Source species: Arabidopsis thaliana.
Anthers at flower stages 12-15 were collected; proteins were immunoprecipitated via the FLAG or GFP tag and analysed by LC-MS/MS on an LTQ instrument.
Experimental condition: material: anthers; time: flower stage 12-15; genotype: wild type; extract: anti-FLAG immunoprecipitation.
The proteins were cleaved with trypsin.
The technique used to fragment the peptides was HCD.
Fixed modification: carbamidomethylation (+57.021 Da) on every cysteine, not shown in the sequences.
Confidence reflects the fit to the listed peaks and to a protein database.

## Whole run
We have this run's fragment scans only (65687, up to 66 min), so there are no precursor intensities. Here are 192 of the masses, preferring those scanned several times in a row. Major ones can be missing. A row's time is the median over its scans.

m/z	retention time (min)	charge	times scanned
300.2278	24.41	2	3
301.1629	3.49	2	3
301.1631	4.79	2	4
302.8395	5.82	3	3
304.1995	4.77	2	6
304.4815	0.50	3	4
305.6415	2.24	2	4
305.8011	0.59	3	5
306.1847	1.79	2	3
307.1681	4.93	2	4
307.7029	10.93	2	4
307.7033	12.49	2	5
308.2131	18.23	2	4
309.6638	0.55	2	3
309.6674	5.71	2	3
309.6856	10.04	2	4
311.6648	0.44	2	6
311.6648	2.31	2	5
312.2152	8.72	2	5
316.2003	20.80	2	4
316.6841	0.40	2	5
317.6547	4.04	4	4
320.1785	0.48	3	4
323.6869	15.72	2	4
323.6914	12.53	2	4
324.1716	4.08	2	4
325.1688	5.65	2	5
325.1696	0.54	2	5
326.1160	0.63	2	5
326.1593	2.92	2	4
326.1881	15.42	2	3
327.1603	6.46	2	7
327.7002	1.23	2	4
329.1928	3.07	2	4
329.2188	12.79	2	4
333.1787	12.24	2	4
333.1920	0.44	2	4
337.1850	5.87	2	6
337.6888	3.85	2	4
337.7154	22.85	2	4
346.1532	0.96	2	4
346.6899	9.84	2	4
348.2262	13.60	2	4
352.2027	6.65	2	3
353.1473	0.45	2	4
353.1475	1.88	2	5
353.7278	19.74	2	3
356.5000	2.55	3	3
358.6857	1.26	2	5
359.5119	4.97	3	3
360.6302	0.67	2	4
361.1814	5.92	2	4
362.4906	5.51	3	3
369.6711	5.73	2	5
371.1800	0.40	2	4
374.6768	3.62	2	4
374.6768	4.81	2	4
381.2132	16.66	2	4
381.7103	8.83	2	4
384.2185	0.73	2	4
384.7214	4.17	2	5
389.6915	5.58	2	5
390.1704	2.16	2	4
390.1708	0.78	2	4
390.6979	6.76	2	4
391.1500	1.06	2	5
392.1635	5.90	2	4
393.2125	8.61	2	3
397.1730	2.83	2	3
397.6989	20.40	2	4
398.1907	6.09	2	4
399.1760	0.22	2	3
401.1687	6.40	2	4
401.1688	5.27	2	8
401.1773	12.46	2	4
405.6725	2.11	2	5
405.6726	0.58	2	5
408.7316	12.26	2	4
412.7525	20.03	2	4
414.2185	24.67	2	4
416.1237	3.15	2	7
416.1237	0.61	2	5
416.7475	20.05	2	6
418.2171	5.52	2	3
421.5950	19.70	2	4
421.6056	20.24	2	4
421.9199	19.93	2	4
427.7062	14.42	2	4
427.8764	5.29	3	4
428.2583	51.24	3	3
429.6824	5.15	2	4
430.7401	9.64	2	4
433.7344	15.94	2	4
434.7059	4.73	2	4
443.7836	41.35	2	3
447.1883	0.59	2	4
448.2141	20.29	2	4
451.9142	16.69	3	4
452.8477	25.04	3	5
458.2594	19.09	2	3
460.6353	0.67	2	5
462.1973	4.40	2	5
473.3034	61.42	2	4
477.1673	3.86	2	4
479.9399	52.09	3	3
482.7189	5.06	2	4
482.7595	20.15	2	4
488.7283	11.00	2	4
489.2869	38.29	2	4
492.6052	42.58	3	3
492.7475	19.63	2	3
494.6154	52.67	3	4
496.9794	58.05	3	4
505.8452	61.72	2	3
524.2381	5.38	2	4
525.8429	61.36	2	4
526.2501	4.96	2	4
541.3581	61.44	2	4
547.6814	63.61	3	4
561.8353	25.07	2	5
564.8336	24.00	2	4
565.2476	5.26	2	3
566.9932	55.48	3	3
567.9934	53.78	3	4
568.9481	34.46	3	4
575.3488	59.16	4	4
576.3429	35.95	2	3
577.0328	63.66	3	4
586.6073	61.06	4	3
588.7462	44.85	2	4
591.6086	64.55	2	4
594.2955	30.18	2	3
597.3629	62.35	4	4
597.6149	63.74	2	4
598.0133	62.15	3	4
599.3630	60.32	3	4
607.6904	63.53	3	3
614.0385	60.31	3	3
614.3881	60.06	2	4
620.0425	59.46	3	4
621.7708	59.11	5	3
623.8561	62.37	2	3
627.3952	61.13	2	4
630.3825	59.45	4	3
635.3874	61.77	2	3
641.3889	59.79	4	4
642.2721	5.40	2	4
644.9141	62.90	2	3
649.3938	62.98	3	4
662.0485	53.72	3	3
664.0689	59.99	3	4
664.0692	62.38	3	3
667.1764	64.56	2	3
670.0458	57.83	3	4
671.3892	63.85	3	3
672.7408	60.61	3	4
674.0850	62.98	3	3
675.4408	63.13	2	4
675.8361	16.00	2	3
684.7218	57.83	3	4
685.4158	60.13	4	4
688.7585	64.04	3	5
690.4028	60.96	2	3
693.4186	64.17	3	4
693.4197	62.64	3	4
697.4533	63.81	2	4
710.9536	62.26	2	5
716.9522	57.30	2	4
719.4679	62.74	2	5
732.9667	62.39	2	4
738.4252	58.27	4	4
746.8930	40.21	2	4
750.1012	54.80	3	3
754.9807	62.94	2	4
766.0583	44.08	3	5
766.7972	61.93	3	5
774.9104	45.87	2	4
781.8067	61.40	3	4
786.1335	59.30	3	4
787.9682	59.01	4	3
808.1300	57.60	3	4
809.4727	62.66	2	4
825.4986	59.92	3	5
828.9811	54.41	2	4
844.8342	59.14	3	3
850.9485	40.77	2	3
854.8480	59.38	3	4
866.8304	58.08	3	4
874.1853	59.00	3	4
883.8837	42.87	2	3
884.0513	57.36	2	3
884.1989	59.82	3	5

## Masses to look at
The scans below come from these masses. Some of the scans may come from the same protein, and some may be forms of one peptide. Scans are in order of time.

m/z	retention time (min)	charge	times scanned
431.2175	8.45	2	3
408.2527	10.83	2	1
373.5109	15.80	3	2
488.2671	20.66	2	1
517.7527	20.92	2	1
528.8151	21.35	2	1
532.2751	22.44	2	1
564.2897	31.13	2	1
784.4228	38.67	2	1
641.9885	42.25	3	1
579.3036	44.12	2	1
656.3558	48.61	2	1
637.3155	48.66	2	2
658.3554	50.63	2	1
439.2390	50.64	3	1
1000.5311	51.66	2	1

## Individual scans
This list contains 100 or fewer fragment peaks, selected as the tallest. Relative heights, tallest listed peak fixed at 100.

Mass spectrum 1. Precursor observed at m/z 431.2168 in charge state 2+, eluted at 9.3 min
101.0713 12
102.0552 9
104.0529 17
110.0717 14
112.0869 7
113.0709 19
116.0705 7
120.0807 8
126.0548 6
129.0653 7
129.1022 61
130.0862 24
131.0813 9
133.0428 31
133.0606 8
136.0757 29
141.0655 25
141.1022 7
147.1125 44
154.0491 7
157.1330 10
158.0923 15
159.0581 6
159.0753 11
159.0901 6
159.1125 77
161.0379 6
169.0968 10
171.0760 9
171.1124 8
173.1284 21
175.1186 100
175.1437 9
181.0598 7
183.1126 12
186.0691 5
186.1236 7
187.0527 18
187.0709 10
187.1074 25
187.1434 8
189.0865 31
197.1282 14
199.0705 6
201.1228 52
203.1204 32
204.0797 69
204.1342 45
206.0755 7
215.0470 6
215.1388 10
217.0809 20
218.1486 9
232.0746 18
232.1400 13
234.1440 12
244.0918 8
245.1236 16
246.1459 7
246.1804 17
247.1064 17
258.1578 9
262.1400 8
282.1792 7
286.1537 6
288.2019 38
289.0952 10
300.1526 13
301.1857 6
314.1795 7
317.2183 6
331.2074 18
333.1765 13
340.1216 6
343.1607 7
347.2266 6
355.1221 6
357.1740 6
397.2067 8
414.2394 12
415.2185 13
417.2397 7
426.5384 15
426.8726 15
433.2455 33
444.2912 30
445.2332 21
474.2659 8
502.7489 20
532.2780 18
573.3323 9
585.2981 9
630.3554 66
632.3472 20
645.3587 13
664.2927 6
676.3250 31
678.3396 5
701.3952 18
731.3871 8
Possible sequences:
1) CAGEIVGR (prob. 99%)
Identified fragments: 102.0552 is Imm-E; 112.0869 is Imm-R-17; 133.0428 is a1; 158.0923 is y1-17; 175.1186 is y1; 204.0797 is a2; 232.0746 is b2; 232.1400 is y2; 289.0952 is b3; 300.1526 is GEI internal; 314.1795 is y3-17; 331.2074 is y3; 444.2912 is y4; 573.3323 is y5; 630.3554 is y6; 701.3952 is y7

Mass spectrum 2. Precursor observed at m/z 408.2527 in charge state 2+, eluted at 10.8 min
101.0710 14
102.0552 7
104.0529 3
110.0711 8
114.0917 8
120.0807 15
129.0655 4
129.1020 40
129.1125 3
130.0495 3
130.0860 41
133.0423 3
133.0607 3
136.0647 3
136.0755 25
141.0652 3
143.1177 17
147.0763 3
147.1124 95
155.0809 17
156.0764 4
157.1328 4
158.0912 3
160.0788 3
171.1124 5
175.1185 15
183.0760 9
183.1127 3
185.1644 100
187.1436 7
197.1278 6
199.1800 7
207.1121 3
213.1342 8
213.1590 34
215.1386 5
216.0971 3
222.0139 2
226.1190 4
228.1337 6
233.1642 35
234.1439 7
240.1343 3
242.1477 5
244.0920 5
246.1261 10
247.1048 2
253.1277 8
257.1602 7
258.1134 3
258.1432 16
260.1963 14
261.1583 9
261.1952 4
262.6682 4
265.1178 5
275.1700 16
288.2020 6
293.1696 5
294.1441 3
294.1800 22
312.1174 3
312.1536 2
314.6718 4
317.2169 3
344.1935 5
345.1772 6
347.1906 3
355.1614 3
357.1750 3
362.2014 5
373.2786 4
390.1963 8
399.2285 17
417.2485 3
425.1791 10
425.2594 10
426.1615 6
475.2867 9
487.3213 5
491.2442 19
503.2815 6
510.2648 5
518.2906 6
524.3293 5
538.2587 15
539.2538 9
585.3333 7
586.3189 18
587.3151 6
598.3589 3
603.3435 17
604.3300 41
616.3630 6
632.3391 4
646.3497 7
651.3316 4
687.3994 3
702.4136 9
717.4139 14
Possible sequences:
1) LVQLQSK (prob. 99%)
Identified fragments: 101.0710 is Imm-Q; 129.1020 is y1-18; 130.0860 is y1-17; 147.1124 is y1; 185.1644 is a2; 213.1590 is b2; 234.1439 is y2; 293.1696 is y5-18^2; 344.1935 is y3-18; 345.1772 is y3-17; 362.2014 is y3; 475.2867 is y4; 585.3333 is y5-18; 586.3189 is y5-17; 603.3435 is y5; 702.4136 is y6

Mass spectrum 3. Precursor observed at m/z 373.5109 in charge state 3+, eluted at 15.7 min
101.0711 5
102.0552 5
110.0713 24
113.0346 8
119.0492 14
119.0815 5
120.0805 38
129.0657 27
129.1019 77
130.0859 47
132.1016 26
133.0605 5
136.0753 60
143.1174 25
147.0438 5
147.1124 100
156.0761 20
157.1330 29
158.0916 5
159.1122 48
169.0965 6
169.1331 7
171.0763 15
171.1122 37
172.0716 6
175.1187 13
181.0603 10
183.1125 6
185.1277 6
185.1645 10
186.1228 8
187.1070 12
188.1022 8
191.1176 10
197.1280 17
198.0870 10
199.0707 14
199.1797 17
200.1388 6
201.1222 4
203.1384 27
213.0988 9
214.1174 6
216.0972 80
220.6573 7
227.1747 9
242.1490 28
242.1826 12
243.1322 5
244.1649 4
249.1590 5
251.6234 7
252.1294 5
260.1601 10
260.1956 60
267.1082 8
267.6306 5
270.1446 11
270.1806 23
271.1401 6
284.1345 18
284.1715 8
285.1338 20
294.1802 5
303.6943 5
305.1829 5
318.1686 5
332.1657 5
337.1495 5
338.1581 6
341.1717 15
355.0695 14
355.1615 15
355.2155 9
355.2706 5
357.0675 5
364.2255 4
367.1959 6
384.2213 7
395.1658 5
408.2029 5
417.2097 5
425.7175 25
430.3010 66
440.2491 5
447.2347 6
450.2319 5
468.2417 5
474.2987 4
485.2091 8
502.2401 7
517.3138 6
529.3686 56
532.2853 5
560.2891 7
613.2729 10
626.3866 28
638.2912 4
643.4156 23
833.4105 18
Possible sequences: not identified

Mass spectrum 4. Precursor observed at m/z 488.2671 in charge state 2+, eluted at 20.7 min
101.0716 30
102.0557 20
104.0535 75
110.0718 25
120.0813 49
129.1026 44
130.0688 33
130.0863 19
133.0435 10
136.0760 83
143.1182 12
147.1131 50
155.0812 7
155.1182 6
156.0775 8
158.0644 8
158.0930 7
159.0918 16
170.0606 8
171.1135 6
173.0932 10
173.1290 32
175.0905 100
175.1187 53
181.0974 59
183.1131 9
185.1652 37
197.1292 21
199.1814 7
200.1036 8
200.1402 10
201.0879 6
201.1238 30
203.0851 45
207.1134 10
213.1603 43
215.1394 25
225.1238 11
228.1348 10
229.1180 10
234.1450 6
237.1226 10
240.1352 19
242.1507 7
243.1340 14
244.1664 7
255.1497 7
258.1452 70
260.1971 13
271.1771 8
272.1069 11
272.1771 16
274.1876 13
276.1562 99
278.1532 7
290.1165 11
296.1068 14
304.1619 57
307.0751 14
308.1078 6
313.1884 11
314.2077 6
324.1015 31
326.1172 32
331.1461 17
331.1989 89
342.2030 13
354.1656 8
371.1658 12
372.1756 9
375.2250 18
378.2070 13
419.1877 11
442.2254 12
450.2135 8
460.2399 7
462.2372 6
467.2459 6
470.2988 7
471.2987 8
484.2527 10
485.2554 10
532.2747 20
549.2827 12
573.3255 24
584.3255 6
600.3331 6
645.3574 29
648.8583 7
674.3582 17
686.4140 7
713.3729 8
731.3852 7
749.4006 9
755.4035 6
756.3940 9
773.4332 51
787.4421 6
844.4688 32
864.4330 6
Possible sequences:
1) MASILEPSK (prob. 90%)
Identified fragments: 102.0557 is Imm-E; 104.0535 is Imm-M; 129.1026 is y1-18; 130.0863 is y1-17; 147.1131 is y1; 175.0905 is a2; 203.0851 is b2; 234.1450 is y2; 272.1069 is b3-18; 290.1165 is b3; 313.1884 is y3-18; 314.2077 is SIL internal; 331.1989 is y3; 442.2254 is y4-18; 460.2399 is y4; 573.3255 is y5; 686.4140 is y6; 773.4332 is y7; 844.4688 is y8

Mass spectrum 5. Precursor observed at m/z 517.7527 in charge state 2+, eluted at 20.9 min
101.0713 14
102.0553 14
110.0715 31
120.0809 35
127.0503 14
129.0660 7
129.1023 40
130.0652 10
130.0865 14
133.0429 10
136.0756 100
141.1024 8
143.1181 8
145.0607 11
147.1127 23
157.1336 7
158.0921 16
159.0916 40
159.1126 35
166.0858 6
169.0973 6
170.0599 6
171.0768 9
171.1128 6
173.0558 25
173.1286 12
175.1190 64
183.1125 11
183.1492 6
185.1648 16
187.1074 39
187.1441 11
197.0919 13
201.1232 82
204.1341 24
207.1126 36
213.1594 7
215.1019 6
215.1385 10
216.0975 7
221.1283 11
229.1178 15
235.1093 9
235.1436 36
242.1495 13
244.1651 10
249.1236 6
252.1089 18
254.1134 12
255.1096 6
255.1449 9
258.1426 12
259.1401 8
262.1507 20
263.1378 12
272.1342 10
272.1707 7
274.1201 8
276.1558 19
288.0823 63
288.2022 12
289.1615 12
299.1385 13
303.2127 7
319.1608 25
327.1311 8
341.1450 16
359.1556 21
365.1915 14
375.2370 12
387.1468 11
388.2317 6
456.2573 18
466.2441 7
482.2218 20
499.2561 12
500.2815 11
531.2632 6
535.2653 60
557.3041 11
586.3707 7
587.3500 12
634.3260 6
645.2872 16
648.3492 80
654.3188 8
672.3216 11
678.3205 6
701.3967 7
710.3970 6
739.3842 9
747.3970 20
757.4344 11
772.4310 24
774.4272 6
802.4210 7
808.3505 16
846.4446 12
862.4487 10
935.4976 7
Possible sequences:
1) GDDVICISR (prob. 50%)
2) GDDVICLSR (prob. 50%)
These differ only by I and L, which have the same mass.
Identified fragments, assuming the first: 133.0429 is Imm-C(cam); 145.0607 is a2; 158.0921 is y1-17; 173.0558 is b2; 175.1190 is y1; 262.1507 is y2; 288.0823 is b3; 359.1556 is a4; 375.2370 is y3; 387.1468 is b4; 482.2218 is b5-18; 535.2653 is y4; 648.3492 is y5; 862.4487 is y7

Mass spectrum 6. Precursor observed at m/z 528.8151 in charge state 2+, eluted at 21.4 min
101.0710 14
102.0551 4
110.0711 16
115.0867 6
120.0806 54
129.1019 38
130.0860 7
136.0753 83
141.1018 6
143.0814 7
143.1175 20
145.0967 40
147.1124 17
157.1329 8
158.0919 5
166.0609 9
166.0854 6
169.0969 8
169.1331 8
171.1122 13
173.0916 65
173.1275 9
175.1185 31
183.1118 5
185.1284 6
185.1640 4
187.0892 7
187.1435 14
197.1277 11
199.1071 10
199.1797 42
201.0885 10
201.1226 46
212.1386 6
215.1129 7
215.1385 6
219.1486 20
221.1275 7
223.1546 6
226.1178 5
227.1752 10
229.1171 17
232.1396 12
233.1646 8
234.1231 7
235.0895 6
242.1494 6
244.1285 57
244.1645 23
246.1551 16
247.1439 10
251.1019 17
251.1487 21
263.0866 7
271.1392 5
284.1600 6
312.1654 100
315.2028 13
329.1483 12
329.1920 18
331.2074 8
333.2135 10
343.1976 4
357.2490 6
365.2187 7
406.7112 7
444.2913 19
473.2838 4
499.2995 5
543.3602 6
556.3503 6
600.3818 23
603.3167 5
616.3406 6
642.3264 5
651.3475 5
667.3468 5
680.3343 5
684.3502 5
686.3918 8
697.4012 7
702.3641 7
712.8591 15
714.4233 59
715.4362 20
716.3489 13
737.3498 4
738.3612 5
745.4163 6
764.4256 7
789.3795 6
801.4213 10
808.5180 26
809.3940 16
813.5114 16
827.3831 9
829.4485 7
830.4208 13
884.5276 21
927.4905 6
Possible sequences:
1) TAAVNGVLVGR (prob. 90%)
Identified fragments: 145.0967 is a2; 158.0919 is y1-17; 173.0916 is b2; 175.1185 is y1; 215.1129 is y2-17; 226.1178 is b3-18; 232.1396 is y2; 242.1494 is AAV internal; 244.1285 is b3; 271.1392 is VNG internal; 315.2028 is a4; 331.2074 is y3; 343.1976 is b4; 444.2913 is y4; 543.3602 is y5; 600.3818 is y6; 697.4012 is y7-17; 714.4233 is y7; 884.5276 is y9

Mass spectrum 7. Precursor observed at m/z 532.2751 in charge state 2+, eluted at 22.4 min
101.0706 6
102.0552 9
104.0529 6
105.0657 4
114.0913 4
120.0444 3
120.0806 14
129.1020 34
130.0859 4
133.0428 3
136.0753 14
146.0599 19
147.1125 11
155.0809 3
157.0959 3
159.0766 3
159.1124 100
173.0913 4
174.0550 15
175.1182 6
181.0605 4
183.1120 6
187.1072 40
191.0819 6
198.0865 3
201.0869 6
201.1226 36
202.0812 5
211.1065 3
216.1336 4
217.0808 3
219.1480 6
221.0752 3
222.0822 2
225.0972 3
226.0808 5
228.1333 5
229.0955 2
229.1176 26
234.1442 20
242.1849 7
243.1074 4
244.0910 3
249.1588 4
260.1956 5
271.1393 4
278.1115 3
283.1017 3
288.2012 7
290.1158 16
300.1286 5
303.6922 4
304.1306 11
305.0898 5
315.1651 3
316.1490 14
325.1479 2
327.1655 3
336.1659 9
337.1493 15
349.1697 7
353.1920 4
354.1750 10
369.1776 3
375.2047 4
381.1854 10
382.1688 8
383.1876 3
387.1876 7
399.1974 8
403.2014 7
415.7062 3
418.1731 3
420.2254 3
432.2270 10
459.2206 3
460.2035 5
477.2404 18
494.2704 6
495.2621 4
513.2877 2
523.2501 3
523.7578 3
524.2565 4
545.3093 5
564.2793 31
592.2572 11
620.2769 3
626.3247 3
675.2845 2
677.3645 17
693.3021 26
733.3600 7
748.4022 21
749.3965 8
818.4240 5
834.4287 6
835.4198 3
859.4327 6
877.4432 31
Possible sequences:
1) SVEALSGCLK (prob. 99%)
Identified fragments: 102.0552 is Imm-E; 129.1020 is y1-18; 130.0859 is y1-17; 133.0428 is Imm-C(cam); 147.1125 is y1; 159.1124 is a2; 187.1072 is b2; 242.1849 is y2-18; 260.1956 is y2; 305.0898 is SGC internal; 316.1490 is b3; 369.1776 is b4-18; 387.1876 is b4; 403.2014 is y3-17; 418.1731 is LSGC internal; 420.2254 is y3; 523.7578 is precursor-17^2; 564.2793 is y5; 677.3645 is y6; 748.4022 is y7; 859.4327 is y8-18; 877.4432 is y8

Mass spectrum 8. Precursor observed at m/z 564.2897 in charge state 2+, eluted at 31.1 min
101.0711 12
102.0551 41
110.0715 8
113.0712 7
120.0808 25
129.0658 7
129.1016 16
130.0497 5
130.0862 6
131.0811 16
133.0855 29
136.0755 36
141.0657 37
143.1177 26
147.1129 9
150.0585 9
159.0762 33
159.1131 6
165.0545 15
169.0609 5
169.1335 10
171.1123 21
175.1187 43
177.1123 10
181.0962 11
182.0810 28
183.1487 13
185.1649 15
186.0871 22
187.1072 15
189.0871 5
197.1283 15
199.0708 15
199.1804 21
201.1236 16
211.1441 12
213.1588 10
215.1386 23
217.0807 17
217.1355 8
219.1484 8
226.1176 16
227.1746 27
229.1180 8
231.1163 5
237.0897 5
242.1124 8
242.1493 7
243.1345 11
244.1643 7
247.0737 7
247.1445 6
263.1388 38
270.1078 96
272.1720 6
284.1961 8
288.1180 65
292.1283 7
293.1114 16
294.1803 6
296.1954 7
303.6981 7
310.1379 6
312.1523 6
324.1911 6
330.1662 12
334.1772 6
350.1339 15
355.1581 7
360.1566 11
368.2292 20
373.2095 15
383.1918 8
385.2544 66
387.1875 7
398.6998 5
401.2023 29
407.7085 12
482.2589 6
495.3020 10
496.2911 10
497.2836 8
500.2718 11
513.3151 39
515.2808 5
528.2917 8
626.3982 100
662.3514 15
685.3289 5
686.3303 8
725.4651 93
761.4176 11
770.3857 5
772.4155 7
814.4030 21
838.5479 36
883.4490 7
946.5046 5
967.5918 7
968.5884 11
Possible sequences:
1) KGDTIFVGQY (prob. 80%)
Identified fragments: 101.0711 is Imm-Q; 120.0808 is Imm-F; 136.0755 is Imm-Y; 182.0810 is y1; 292.1283 is y2-18; 293.1114 is y2-17; 310.1379 is y2; 350.1339 is y3-17; 515.2808 is b5; 662.3514 is b6; 761.4176 is b7; 946.5046 is b9

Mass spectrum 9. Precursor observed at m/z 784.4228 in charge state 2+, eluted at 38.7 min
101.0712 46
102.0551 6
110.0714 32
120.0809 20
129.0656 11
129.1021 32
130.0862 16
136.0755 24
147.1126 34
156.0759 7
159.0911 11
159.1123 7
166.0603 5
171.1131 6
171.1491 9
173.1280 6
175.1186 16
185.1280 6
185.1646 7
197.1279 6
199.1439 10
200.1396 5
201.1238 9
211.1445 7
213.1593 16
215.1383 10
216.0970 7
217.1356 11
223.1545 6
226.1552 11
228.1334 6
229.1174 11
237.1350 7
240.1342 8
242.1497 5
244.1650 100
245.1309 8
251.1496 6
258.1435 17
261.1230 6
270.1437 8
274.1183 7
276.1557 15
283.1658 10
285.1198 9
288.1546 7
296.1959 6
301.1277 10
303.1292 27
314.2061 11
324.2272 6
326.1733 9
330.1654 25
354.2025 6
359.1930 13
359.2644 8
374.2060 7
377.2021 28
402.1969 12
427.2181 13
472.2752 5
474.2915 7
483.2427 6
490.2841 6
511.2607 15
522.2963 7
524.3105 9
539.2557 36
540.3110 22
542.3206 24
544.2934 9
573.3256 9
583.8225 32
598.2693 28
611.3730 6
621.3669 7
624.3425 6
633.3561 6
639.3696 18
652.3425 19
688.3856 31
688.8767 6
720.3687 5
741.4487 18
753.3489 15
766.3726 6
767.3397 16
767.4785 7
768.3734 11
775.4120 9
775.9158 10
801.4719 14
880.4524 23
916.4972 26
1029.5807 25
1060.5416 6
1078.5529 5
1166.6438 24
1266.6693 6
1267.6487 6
Possible sequences:
1) SSQVHIDLPTLTEK (prob. 99%)
Identified fragments: 101.0712 is Imm-Q; 102.0551 is Imm-E; 110.0714 is Imm-H; 129.1021 is y1-18; 130.0862 is y1-17; 147.1126 is y1; 258.1435 is y2-18; 276.1557 is y2; 285.1198 is b3-18; 303.1292 is b3; 326.1733 is DLP internal; 359.1930 is y3-18; 377.2021 is y3; 402.1969 is b4; 427.2181 is DLPT internal; 472.2752 is y4-18; 490.2841 is y4; 511.2607 is a5; 539.2557 is b5; 573.3256 is y5-18; 583.8225 is y10^2; 624.3425 is a6; 633.3561 is y11^2; 652.3425 is b6; 688.3856 is y6; 688.8767 is y12-17^2; 775.4120 is precursor-18^2; 775.9158 is precursor-18^2 iso1; 801.4719 is y7; 880.4524 is b8; 916.4972 is y8; 1029.5807 is y9; 1060.5416 is b10-18; 1078.5529 is b10; 1166.6438 is y10

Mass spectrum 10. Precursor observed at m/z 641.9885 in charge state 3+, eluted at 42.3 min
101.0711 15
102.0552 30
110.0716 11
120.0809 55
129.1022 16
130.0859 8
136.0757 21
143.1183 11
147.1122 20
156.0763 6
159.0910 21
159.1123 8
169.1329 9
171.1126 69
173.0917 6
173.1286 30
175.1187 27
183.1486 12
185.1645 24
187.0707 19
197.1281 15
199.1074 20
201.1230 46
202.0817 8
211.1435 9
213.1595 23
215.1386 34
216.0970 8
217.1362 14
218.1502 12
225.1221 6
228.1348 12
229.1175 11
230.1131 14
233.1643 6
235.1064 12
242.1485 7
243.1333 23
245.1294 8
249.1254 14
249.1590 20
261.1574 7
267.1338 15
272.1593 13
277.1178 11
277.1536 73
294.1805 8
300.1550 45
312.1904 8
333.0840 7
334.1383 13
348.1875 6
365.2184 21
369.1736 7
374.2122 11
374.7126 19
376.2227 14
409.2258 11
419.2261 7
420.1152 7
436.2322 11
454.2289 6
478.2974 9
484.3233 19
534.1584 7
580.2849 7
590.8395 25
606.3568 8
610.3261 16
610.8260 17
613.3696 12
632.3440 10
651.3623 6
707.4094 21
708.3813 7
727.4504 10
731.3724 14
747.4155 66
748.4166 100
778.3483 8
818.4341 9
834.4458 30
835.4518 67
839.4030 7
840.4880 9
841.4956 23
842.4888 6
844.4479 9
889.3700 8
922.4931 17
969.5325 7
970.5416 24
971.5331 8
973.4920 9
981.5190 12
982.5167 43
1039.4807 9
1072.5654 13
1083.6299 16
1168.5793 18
Possible sequences:
1) ELLNSCGDLSQTQIFAK (prob. 99%)
Identified fragments: 101.0711 is Imm-Q; 102.0552 is a1; 120.0809 is Imm-F; 129.1022 is y1-18; 130.0859 is y1-17; 147.1122 is y1; 201.1230 is y2-17; 215.1386 is a2; 218.1502 is y2; 225.1221 is b2-18; 243.1333 is b2; 333.0840 is CGD internal; 348.1875 is y3-17; 365.2184 is y3; 409.2258 is y7-18^2; 420.1152 is SCGD internal; 478.2974 is y4; 606.3568 is y5; 707.4094 is y6; 818.4341 is y7-17; 835.4518 is y7; 889.3700 is b8; 922.4931 is y8
Another precursor seems to contribute: LGEFSPTINFR [z=2] - 171.1126 is b2; 175.1187 is y1; 300.1550 is b3; 436.2322 is y3; 747.4155 is y6; 834.4458 is y7

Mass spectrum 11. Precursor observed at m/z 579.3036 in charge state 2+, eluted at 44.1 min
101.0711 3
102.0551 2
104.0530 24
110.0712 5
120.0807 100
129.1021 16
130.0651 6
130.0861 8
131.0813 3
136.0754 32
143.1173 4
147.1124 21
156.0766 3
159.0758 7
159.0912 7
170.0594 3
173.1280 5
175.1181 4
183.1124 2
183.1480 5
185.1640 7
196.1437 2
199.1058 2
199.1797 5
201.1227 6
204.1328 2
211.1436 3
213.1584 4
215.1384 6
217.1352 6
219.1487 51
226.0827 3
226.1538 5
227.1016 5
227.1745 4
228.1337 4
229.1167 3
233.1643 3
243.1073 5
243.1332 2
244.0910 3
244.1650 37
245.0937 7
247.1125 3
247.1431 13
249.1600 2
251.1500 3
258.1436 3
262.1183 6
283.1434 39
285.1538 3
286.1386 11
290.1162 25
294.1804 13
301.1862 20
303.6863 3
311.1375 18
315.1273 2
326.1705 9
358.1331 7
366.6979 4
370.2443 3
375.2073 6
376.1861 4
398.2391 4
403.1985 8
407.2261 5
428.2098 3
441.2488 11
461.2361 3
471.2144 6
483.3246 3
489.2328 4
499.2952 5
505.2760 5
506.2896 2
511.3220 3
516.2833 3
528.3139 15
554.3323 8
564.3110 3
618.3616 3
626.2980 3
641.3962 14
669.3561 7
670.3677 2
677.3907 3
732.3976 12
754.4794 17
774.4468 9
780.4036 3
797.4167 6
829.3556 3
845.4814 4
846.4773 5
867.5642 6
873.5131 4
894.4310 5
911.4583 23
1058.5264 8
Possible sequences:
1) VFNQDLFFK (prob. 99%)
Identified fragments: 101.0711 is Imm-Q; 120.0807 is Imm-F; 129.1021 is y1-18; 130.0861 is y1-17; 147.1124 is y1; 219.1487 is a2; 247.1431 is b2; 294.1804 is y2; 358.1331 is NQD internal; 376.1861 is DLF internal; 441.2488 is y3; 554.3323 is y4; 669.3561 is y5; 797.4167 is y6; 894.4310 is y7-17; 911.4583 is y7; 1058.5264 is y8
Another precursor seems to contribute: TGMIILGGGLPK [z=2] - 159.0758 is b2; 244.1650 is y2; 290.1162 is b3; 403.1985 is b4; 516.2833 is b5; 528.3139 is y6; 641.3962 is y7; 754.4794 is y8; 867.5642 is y9

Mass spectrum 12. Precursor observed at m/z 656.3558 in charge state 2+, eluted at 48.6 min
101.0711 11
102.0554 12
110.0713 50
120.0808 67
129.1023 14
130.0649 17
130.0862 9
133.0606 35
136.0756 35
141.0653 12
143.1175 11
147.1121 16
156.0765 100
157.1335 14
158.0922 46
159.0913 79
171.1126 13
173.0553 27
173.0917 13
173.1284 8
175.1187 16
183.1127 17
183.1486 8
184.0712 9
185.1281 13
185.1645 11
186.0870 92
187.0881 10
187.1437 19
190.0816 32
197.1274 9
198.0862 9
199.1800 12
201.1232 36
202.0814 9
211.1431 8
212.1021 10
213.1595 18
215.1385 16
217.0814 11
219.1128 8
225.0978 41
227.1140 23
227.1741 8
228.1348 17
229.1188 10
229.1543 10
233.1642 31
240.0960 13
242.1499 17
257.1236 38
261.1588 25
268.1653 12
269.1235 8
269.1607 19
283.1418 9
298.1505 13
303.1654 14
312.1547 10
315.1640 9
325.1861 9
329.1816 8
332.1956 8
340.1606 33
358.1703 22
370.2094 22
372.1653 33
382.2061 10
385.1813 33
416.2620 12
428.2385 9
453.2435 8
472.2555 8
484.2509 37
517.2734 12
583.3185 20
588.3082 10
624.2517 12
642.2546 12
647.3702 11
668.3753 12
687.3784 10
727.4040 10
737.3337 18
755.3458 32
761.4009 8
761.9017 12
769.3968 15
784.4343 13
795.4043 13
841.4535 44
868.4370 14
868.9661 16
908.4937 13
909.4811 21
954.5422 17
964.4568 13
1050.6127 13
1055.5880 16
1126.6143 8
Possible sequences:
1) NAATLGGPLFTLH (prob. 99%)
Identified fragments: 110.0713 is Imm-H; 120.0808 is Imm-F; 156.0765 is y1; 158.0922 is a2; 186.0870 is b2; 187.0881 is b2 iso1; 212.1021 is GGP internal; 228.1348 is LGG internal; 240.0960 is b3-17; 257.1236 is b3; 268.1653 is GPL internal; 269.1607 is y2; 325.1861 is LGGP internal; 329.1816 is TLGG internal; 340.1606 is b4-18; 358.1703 is b4; 370.2094 is y3; 453.2435 is b5-18; 517.2734 is y4; 727.4040 is y6; 784.4343 is y7; 841.4535 is y8; 954.5422 is y9; 1055.5880 is y10; 1126.6143 is y11

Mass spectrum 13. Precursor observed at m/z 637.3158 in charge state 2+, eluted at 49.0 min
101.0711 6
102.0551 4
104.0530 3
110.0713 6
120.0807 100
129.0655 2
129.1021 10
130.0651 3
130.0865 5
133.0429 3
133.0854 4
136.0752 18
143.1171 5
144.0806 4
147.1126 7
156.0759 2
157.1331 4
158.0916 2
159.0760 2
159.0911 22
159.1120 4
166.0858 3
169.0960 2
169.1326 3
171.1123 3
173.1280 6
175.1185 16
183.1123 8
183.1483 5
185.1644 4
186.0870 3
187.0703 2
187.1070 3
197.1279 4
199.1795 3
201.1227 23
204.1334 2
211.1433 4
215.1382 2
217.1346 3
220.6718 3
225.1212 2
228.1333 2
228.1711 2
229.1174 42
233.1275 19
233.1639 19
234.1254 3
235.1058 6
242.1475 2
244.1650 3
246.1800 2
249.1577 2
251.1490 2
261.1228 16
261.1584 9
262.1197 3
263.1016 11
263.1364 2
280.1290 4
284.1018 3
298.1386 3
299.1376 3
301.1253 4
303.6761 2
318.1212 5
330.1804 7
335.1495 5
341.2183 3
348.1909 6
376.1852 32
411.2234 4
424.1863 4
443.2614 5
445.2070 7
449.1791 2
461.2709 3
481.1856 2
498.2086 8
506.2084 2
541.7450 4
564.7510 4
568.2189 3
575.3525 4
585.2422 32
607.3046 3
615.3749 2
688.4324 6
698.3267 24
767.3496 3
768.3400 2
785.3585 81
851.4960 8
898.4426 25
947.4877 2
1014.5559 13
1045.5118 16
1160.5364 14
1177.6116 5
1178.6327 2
Possible sequences:
1) IDFLSLSYCR (prob. 99%)
Identified fragments: 120.0807 is Imm-F; 133.0429 is Imm-C(cam); 136.0752 is Imm-Y; 158.0916 is y1-17; 175.1185 is y1; 201.1227 is a2; 229.1174 is b2; 233.1639 is FL-28 internal; 235.1058 is DF-28 internal; 261.1584 is FL internal; 263.1016 is DF internal; 318.1212 is y2-17; 335.1495 is y2; 348.1909 is a3; 376.1852 is b3; 461.2709 is FLSL internal; 481.1856 is y3-17; 498.2086 is y3; 568.2189 is y4-17; 585.2422 is y4; 698.3267 is y5; 767.3496 is y6-18; 785.3585 is y6; 898.4426 is y7; 1045.5118 is y8; 1160.5364 is y9

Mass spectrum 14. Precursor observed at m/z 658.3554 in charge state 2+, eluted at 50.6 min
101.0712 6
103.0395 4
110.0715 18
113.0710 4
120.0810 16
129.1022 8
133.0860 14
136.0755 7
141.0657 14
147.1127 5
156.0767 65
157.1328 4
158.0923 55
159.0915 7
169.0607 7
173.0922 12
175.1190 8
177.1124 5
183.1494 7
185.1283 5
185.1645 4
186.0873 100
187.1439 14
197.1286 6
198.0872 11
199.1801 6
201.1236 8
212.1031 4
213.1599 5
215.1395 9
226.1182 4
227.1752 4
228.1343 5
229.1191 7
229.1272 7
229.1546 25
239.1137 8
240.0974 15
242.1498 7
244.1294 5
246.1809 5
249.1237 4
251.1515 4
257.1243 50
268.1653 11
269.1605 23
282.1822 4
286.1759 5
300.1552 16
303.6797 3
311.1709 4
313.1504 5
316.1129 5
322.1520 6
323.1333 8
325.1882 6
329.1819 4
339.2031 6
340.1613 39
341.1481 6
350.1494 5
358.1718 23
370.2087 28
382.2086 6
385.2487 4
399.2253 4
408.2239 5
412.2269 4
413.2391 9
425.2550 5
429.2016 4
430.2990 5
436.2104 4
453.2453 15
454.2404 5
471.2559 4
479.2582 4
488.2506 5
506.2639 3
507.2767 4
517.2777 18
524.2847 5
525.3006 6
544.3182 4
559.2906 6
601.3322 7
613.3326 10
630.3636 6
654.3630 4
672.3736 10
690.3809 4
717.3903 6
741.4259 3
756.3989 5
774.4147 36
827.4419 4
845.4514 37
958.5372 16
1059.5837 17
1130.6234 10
Possible sequences:
1) NAATLAGSLFTLH (prob. 99%)
Identified fragments: 110.0715 is Imm-H; 120.0810 is Imm-F; 156.0767 is y1; 157.1328 is LA-28 internal; 158.0923 is a2; 169.0607 is b2-17; 173.0922 is AT internal; 185.1283 is LA internal; 186.0873 is b2; 187.1439 is TL-28 internal; 197.1286 is TL-18 internal; 201.1236 is SL internal; 215.1395 is TL internal; 226.1182 is AAT-18 internal; 229.1272 is a3; 239.1137 is b3-18; 240.0974 is b3-17; 242.1498 is LAG internal; 244.1294 is AAT internal; 249.1237 is FT internal; 251.1515 is y2-18; 257.1243 is b3; 268.1653 is ATL-18 internal; 269.1605 is y2; 286.1759 is ATL internal; 329.1819 is LAGS internal; 340.1613 is b4-18; 341.1481 is b4-17; 358.1718 is b4; 370.2087 is y3; 453.2453 is b5-18; 471.2559 is b5; 517.2777 is y4; 524.2847 is b6-18; 601.3322 is y12^2; 630.3636 is y5; 717.3903 is y6; 756.3989 is y7-18; 774.4147 is y7; 827.4419 is y8-18; 845.4514 is y8; 958.5372 is y9; 1059.5837 is y10; 1130.6234 is y11

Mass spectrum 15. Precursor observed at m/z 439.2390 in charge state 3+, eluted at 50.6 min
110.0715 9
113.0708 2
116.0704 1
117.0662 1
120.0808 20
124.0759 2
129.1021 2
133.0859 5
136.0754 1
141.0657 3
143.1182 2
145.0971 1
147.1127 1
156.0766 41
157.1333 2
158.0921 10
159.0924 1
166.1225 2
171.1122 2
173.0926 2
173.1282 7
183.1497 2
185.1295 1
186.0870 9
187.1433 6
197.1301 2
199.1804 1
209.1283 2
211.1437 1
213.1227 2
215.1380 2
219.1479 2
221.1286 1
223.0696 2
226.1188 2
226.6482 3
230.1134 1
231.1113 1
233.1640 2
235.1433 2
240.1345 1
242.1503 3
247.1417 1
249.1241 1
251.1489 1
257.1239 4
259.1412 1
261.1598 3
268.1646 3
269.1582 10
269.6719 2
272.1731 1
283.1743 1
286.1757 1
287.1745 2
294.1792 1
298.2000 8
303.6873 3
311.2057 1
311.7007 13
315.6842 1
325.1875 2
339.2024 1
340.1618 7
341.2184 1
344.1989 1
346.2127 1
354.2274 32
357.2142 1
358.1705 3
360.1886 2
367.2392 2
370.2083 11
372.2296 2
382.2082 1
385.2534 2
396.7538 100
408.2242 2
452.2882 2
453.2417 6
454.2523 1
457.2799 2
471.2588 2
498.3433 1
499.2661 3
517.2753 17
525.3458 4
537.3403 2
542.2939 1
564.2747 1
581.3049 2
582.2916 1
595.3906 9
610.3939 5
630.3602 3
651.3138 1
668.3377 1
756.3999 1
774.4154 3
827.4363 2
The same neutral mass as scan 14, at another charge and at about the same time. Recurring here: that scan's b4, b5, y1, y2, y3, y4, y5 and y7.
Possible sequences:
1) NAATLAGSLFTLH (prob. 99%)
Identified fragments: 110.0715 is Imm-H; 120.0808 is Imm-F; 156.0766 is y1; 158.0921 is a2; 186.0870 is b2; 242.1503 is LAG internal; 251.1489 is y2-18; 257.1239 is b3; 259.1412 is y4^2; 268.1646 is ATL-18 internal; 269.1582 is y2; 286.1757 is ATL internal; 315.6842 is y5^2; 340.1618 is b4-18; 357.2142 is AATL internal; 358.1705 is b4; 370.2083 is y3; 453.2417 is b5-18; 471.2588 is b5; 499.2661 is y4-18; 517.2753 is y4; 542.2939 is b6; 581.3049 is b7-18; 582.2916 is b7-17; 630.3602 is y5; 668.3377 is b8-18; 756.3999 is y7-18; 774.4154 is y7; 827.4363 is y8-18

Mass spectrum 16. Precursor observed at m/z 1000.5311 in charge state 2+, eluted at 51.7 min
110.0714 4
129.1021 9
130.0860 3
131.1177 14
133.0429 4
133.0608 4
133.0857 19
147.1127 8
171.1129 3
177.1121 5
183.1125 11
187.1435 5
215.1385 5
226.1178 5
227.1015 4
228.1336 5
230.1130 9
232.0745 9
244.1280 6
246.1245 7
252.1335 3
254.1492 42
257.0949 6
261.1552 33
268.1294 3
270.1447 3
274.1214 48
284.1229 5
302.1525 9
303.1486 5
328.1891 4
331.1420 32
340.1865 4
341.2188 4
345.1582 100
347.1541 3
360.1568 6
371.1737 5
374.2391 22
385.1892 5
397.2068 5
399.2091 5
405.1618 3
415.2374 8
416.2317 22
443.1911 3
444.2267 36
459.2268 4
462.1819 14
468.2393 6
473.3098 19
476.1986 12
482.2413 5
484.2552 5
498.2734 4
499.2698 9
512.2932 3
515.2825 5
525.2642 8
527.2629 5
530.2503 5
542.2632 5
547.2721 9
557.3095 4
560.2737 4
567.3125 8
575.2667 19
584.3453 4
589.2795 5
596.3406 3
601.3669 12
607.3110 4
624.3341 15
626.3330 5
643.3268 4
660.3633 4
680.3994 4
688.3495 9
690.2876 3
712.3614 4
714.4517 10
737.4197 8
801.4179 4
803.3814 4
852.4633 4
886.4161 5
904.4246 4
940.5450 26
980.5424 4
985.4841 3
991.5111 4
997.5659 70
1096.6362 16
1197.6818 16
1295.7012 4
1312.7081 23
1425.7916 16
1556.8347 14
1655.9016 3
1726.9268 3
Possible sequences:
1) LCAVMLDTVGPELQVINK (prob. 99%)
Identified fragments: 129.1021 is y1-18; 130.0860 is y1-17; 133.0429 is Imm-C(cam); 147.1127 is y1; 171.1129 is AV internal; 227.1015 is PE internal; 228.1336 is QV internal; 232.0745 is CA internal; 244.1280 is y2-17; 246.1245 is a2; 254.1492 is VGP internal; 261.1552 is y2; 274.1214 is b2; 284.1229 is GPE internal; 302.1525 is AVM internal; 331.1420 is CAV internal; 340.1865 is PEL internal; 341.2188 is LQV internal; 345.1582 is b3; 360.1568 is MLD internal; 374.2391 is y3; 397.2068 is GPEL internal; 415.2374 is AVML internal; 416.2317 is a4; 444.2267 is b4; 459.2268 is VMLD internal; 462.1819 is CAVM internal; 473.3098 is y4; 547.2721 is a5; 567.3125 is PELQV internal; 575.2667 is b5; 584.3453 is y5-17; 601.3669 is y5; 680.3994 is PELQVI internal; 688.3495 is b6; 714.4517 is y6; 803.3814 is b7; 886.4161 is b8-18; 904.4246 is b8; 940.5450 is y8; 980.5424 is y9-17; 985.4841 is b9-18; 997.5659 is y9; 1096.6362 is y10; 1197.6818 is y11; 1312.7081 is y12; 1425.7916 is y13; 1556.8347 is y14; 1655.9016 is y15; 1726.9268 is y16

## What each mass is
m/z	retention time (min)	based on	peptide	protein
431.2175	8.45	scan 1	CAGEIVGR	Copia-like retroelement pol polyprotein (O82209)
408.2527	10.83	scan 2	LVQLQSK	Copia-like retroelement pol polyprotein (O82209)
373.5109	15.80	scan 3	unassigned	-
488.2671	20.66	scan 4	MASILEPSK	Pyruvate kinase (Q94KE3)
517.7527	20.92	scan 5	GDDVICISR (I or L uncertain)	Pyruvate kinase (Q94KE3)
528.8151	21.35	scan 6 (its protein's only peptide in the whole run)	TAAVNGVLVGR	EMB2731 (rests on one peptide)
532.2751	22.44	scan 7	SVEALSGCLK	Pyruvate kinase (Q94KE3)
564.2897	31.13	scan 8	KGDTIFVGQY (uncertain)	Pyruvate kinase (Q94KE3), if the peptide is right
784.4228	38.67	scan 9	SSQVHIDLPTLTEK	Pyruvate kinase (Q94KE3)
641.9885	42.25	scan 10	ELLNSCGDLSQTQIFAK	a variant or close relative of Pyruvate kinase (Q94KE3)
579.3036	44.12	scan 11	VFNQDLFFK	a variant or close relative of Pyruvate kinase (Q94KE3)
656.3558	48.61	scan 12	NAATLGGPLFTLH	a variant or close relative of Pyruvate kinase (Q94KE3)
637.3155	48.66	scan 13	IDFLSLSYCR	Pyruvate kinase (Q94KE3)
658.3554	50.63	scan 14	NAATLAGSLFTLH	Pyruvate kinase (Q94KE3)
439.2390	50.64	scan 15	NAATLAGSLFTLH	Pyruvate kinase (Q94KE3)
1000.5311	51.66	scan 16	LCAVMLDTVGPELQVINK	Pyruvate kinase (Q94KE3)

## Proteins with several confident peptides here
- Scans 1 and 2: 2 peptides of Copia-like retroelement pol polyprotein (At2g19680, O82209). These scans cover residues 5-11 and 106-113 of its 122 residues.
- Scans 4, 5, 7, 9, 10, 11, 12, 13, 14, 15 and 16: 10 peptides of Pyruvate kinase (At3g52990, Q94KE3) or of its close relatives. Scan 8 may belong here too.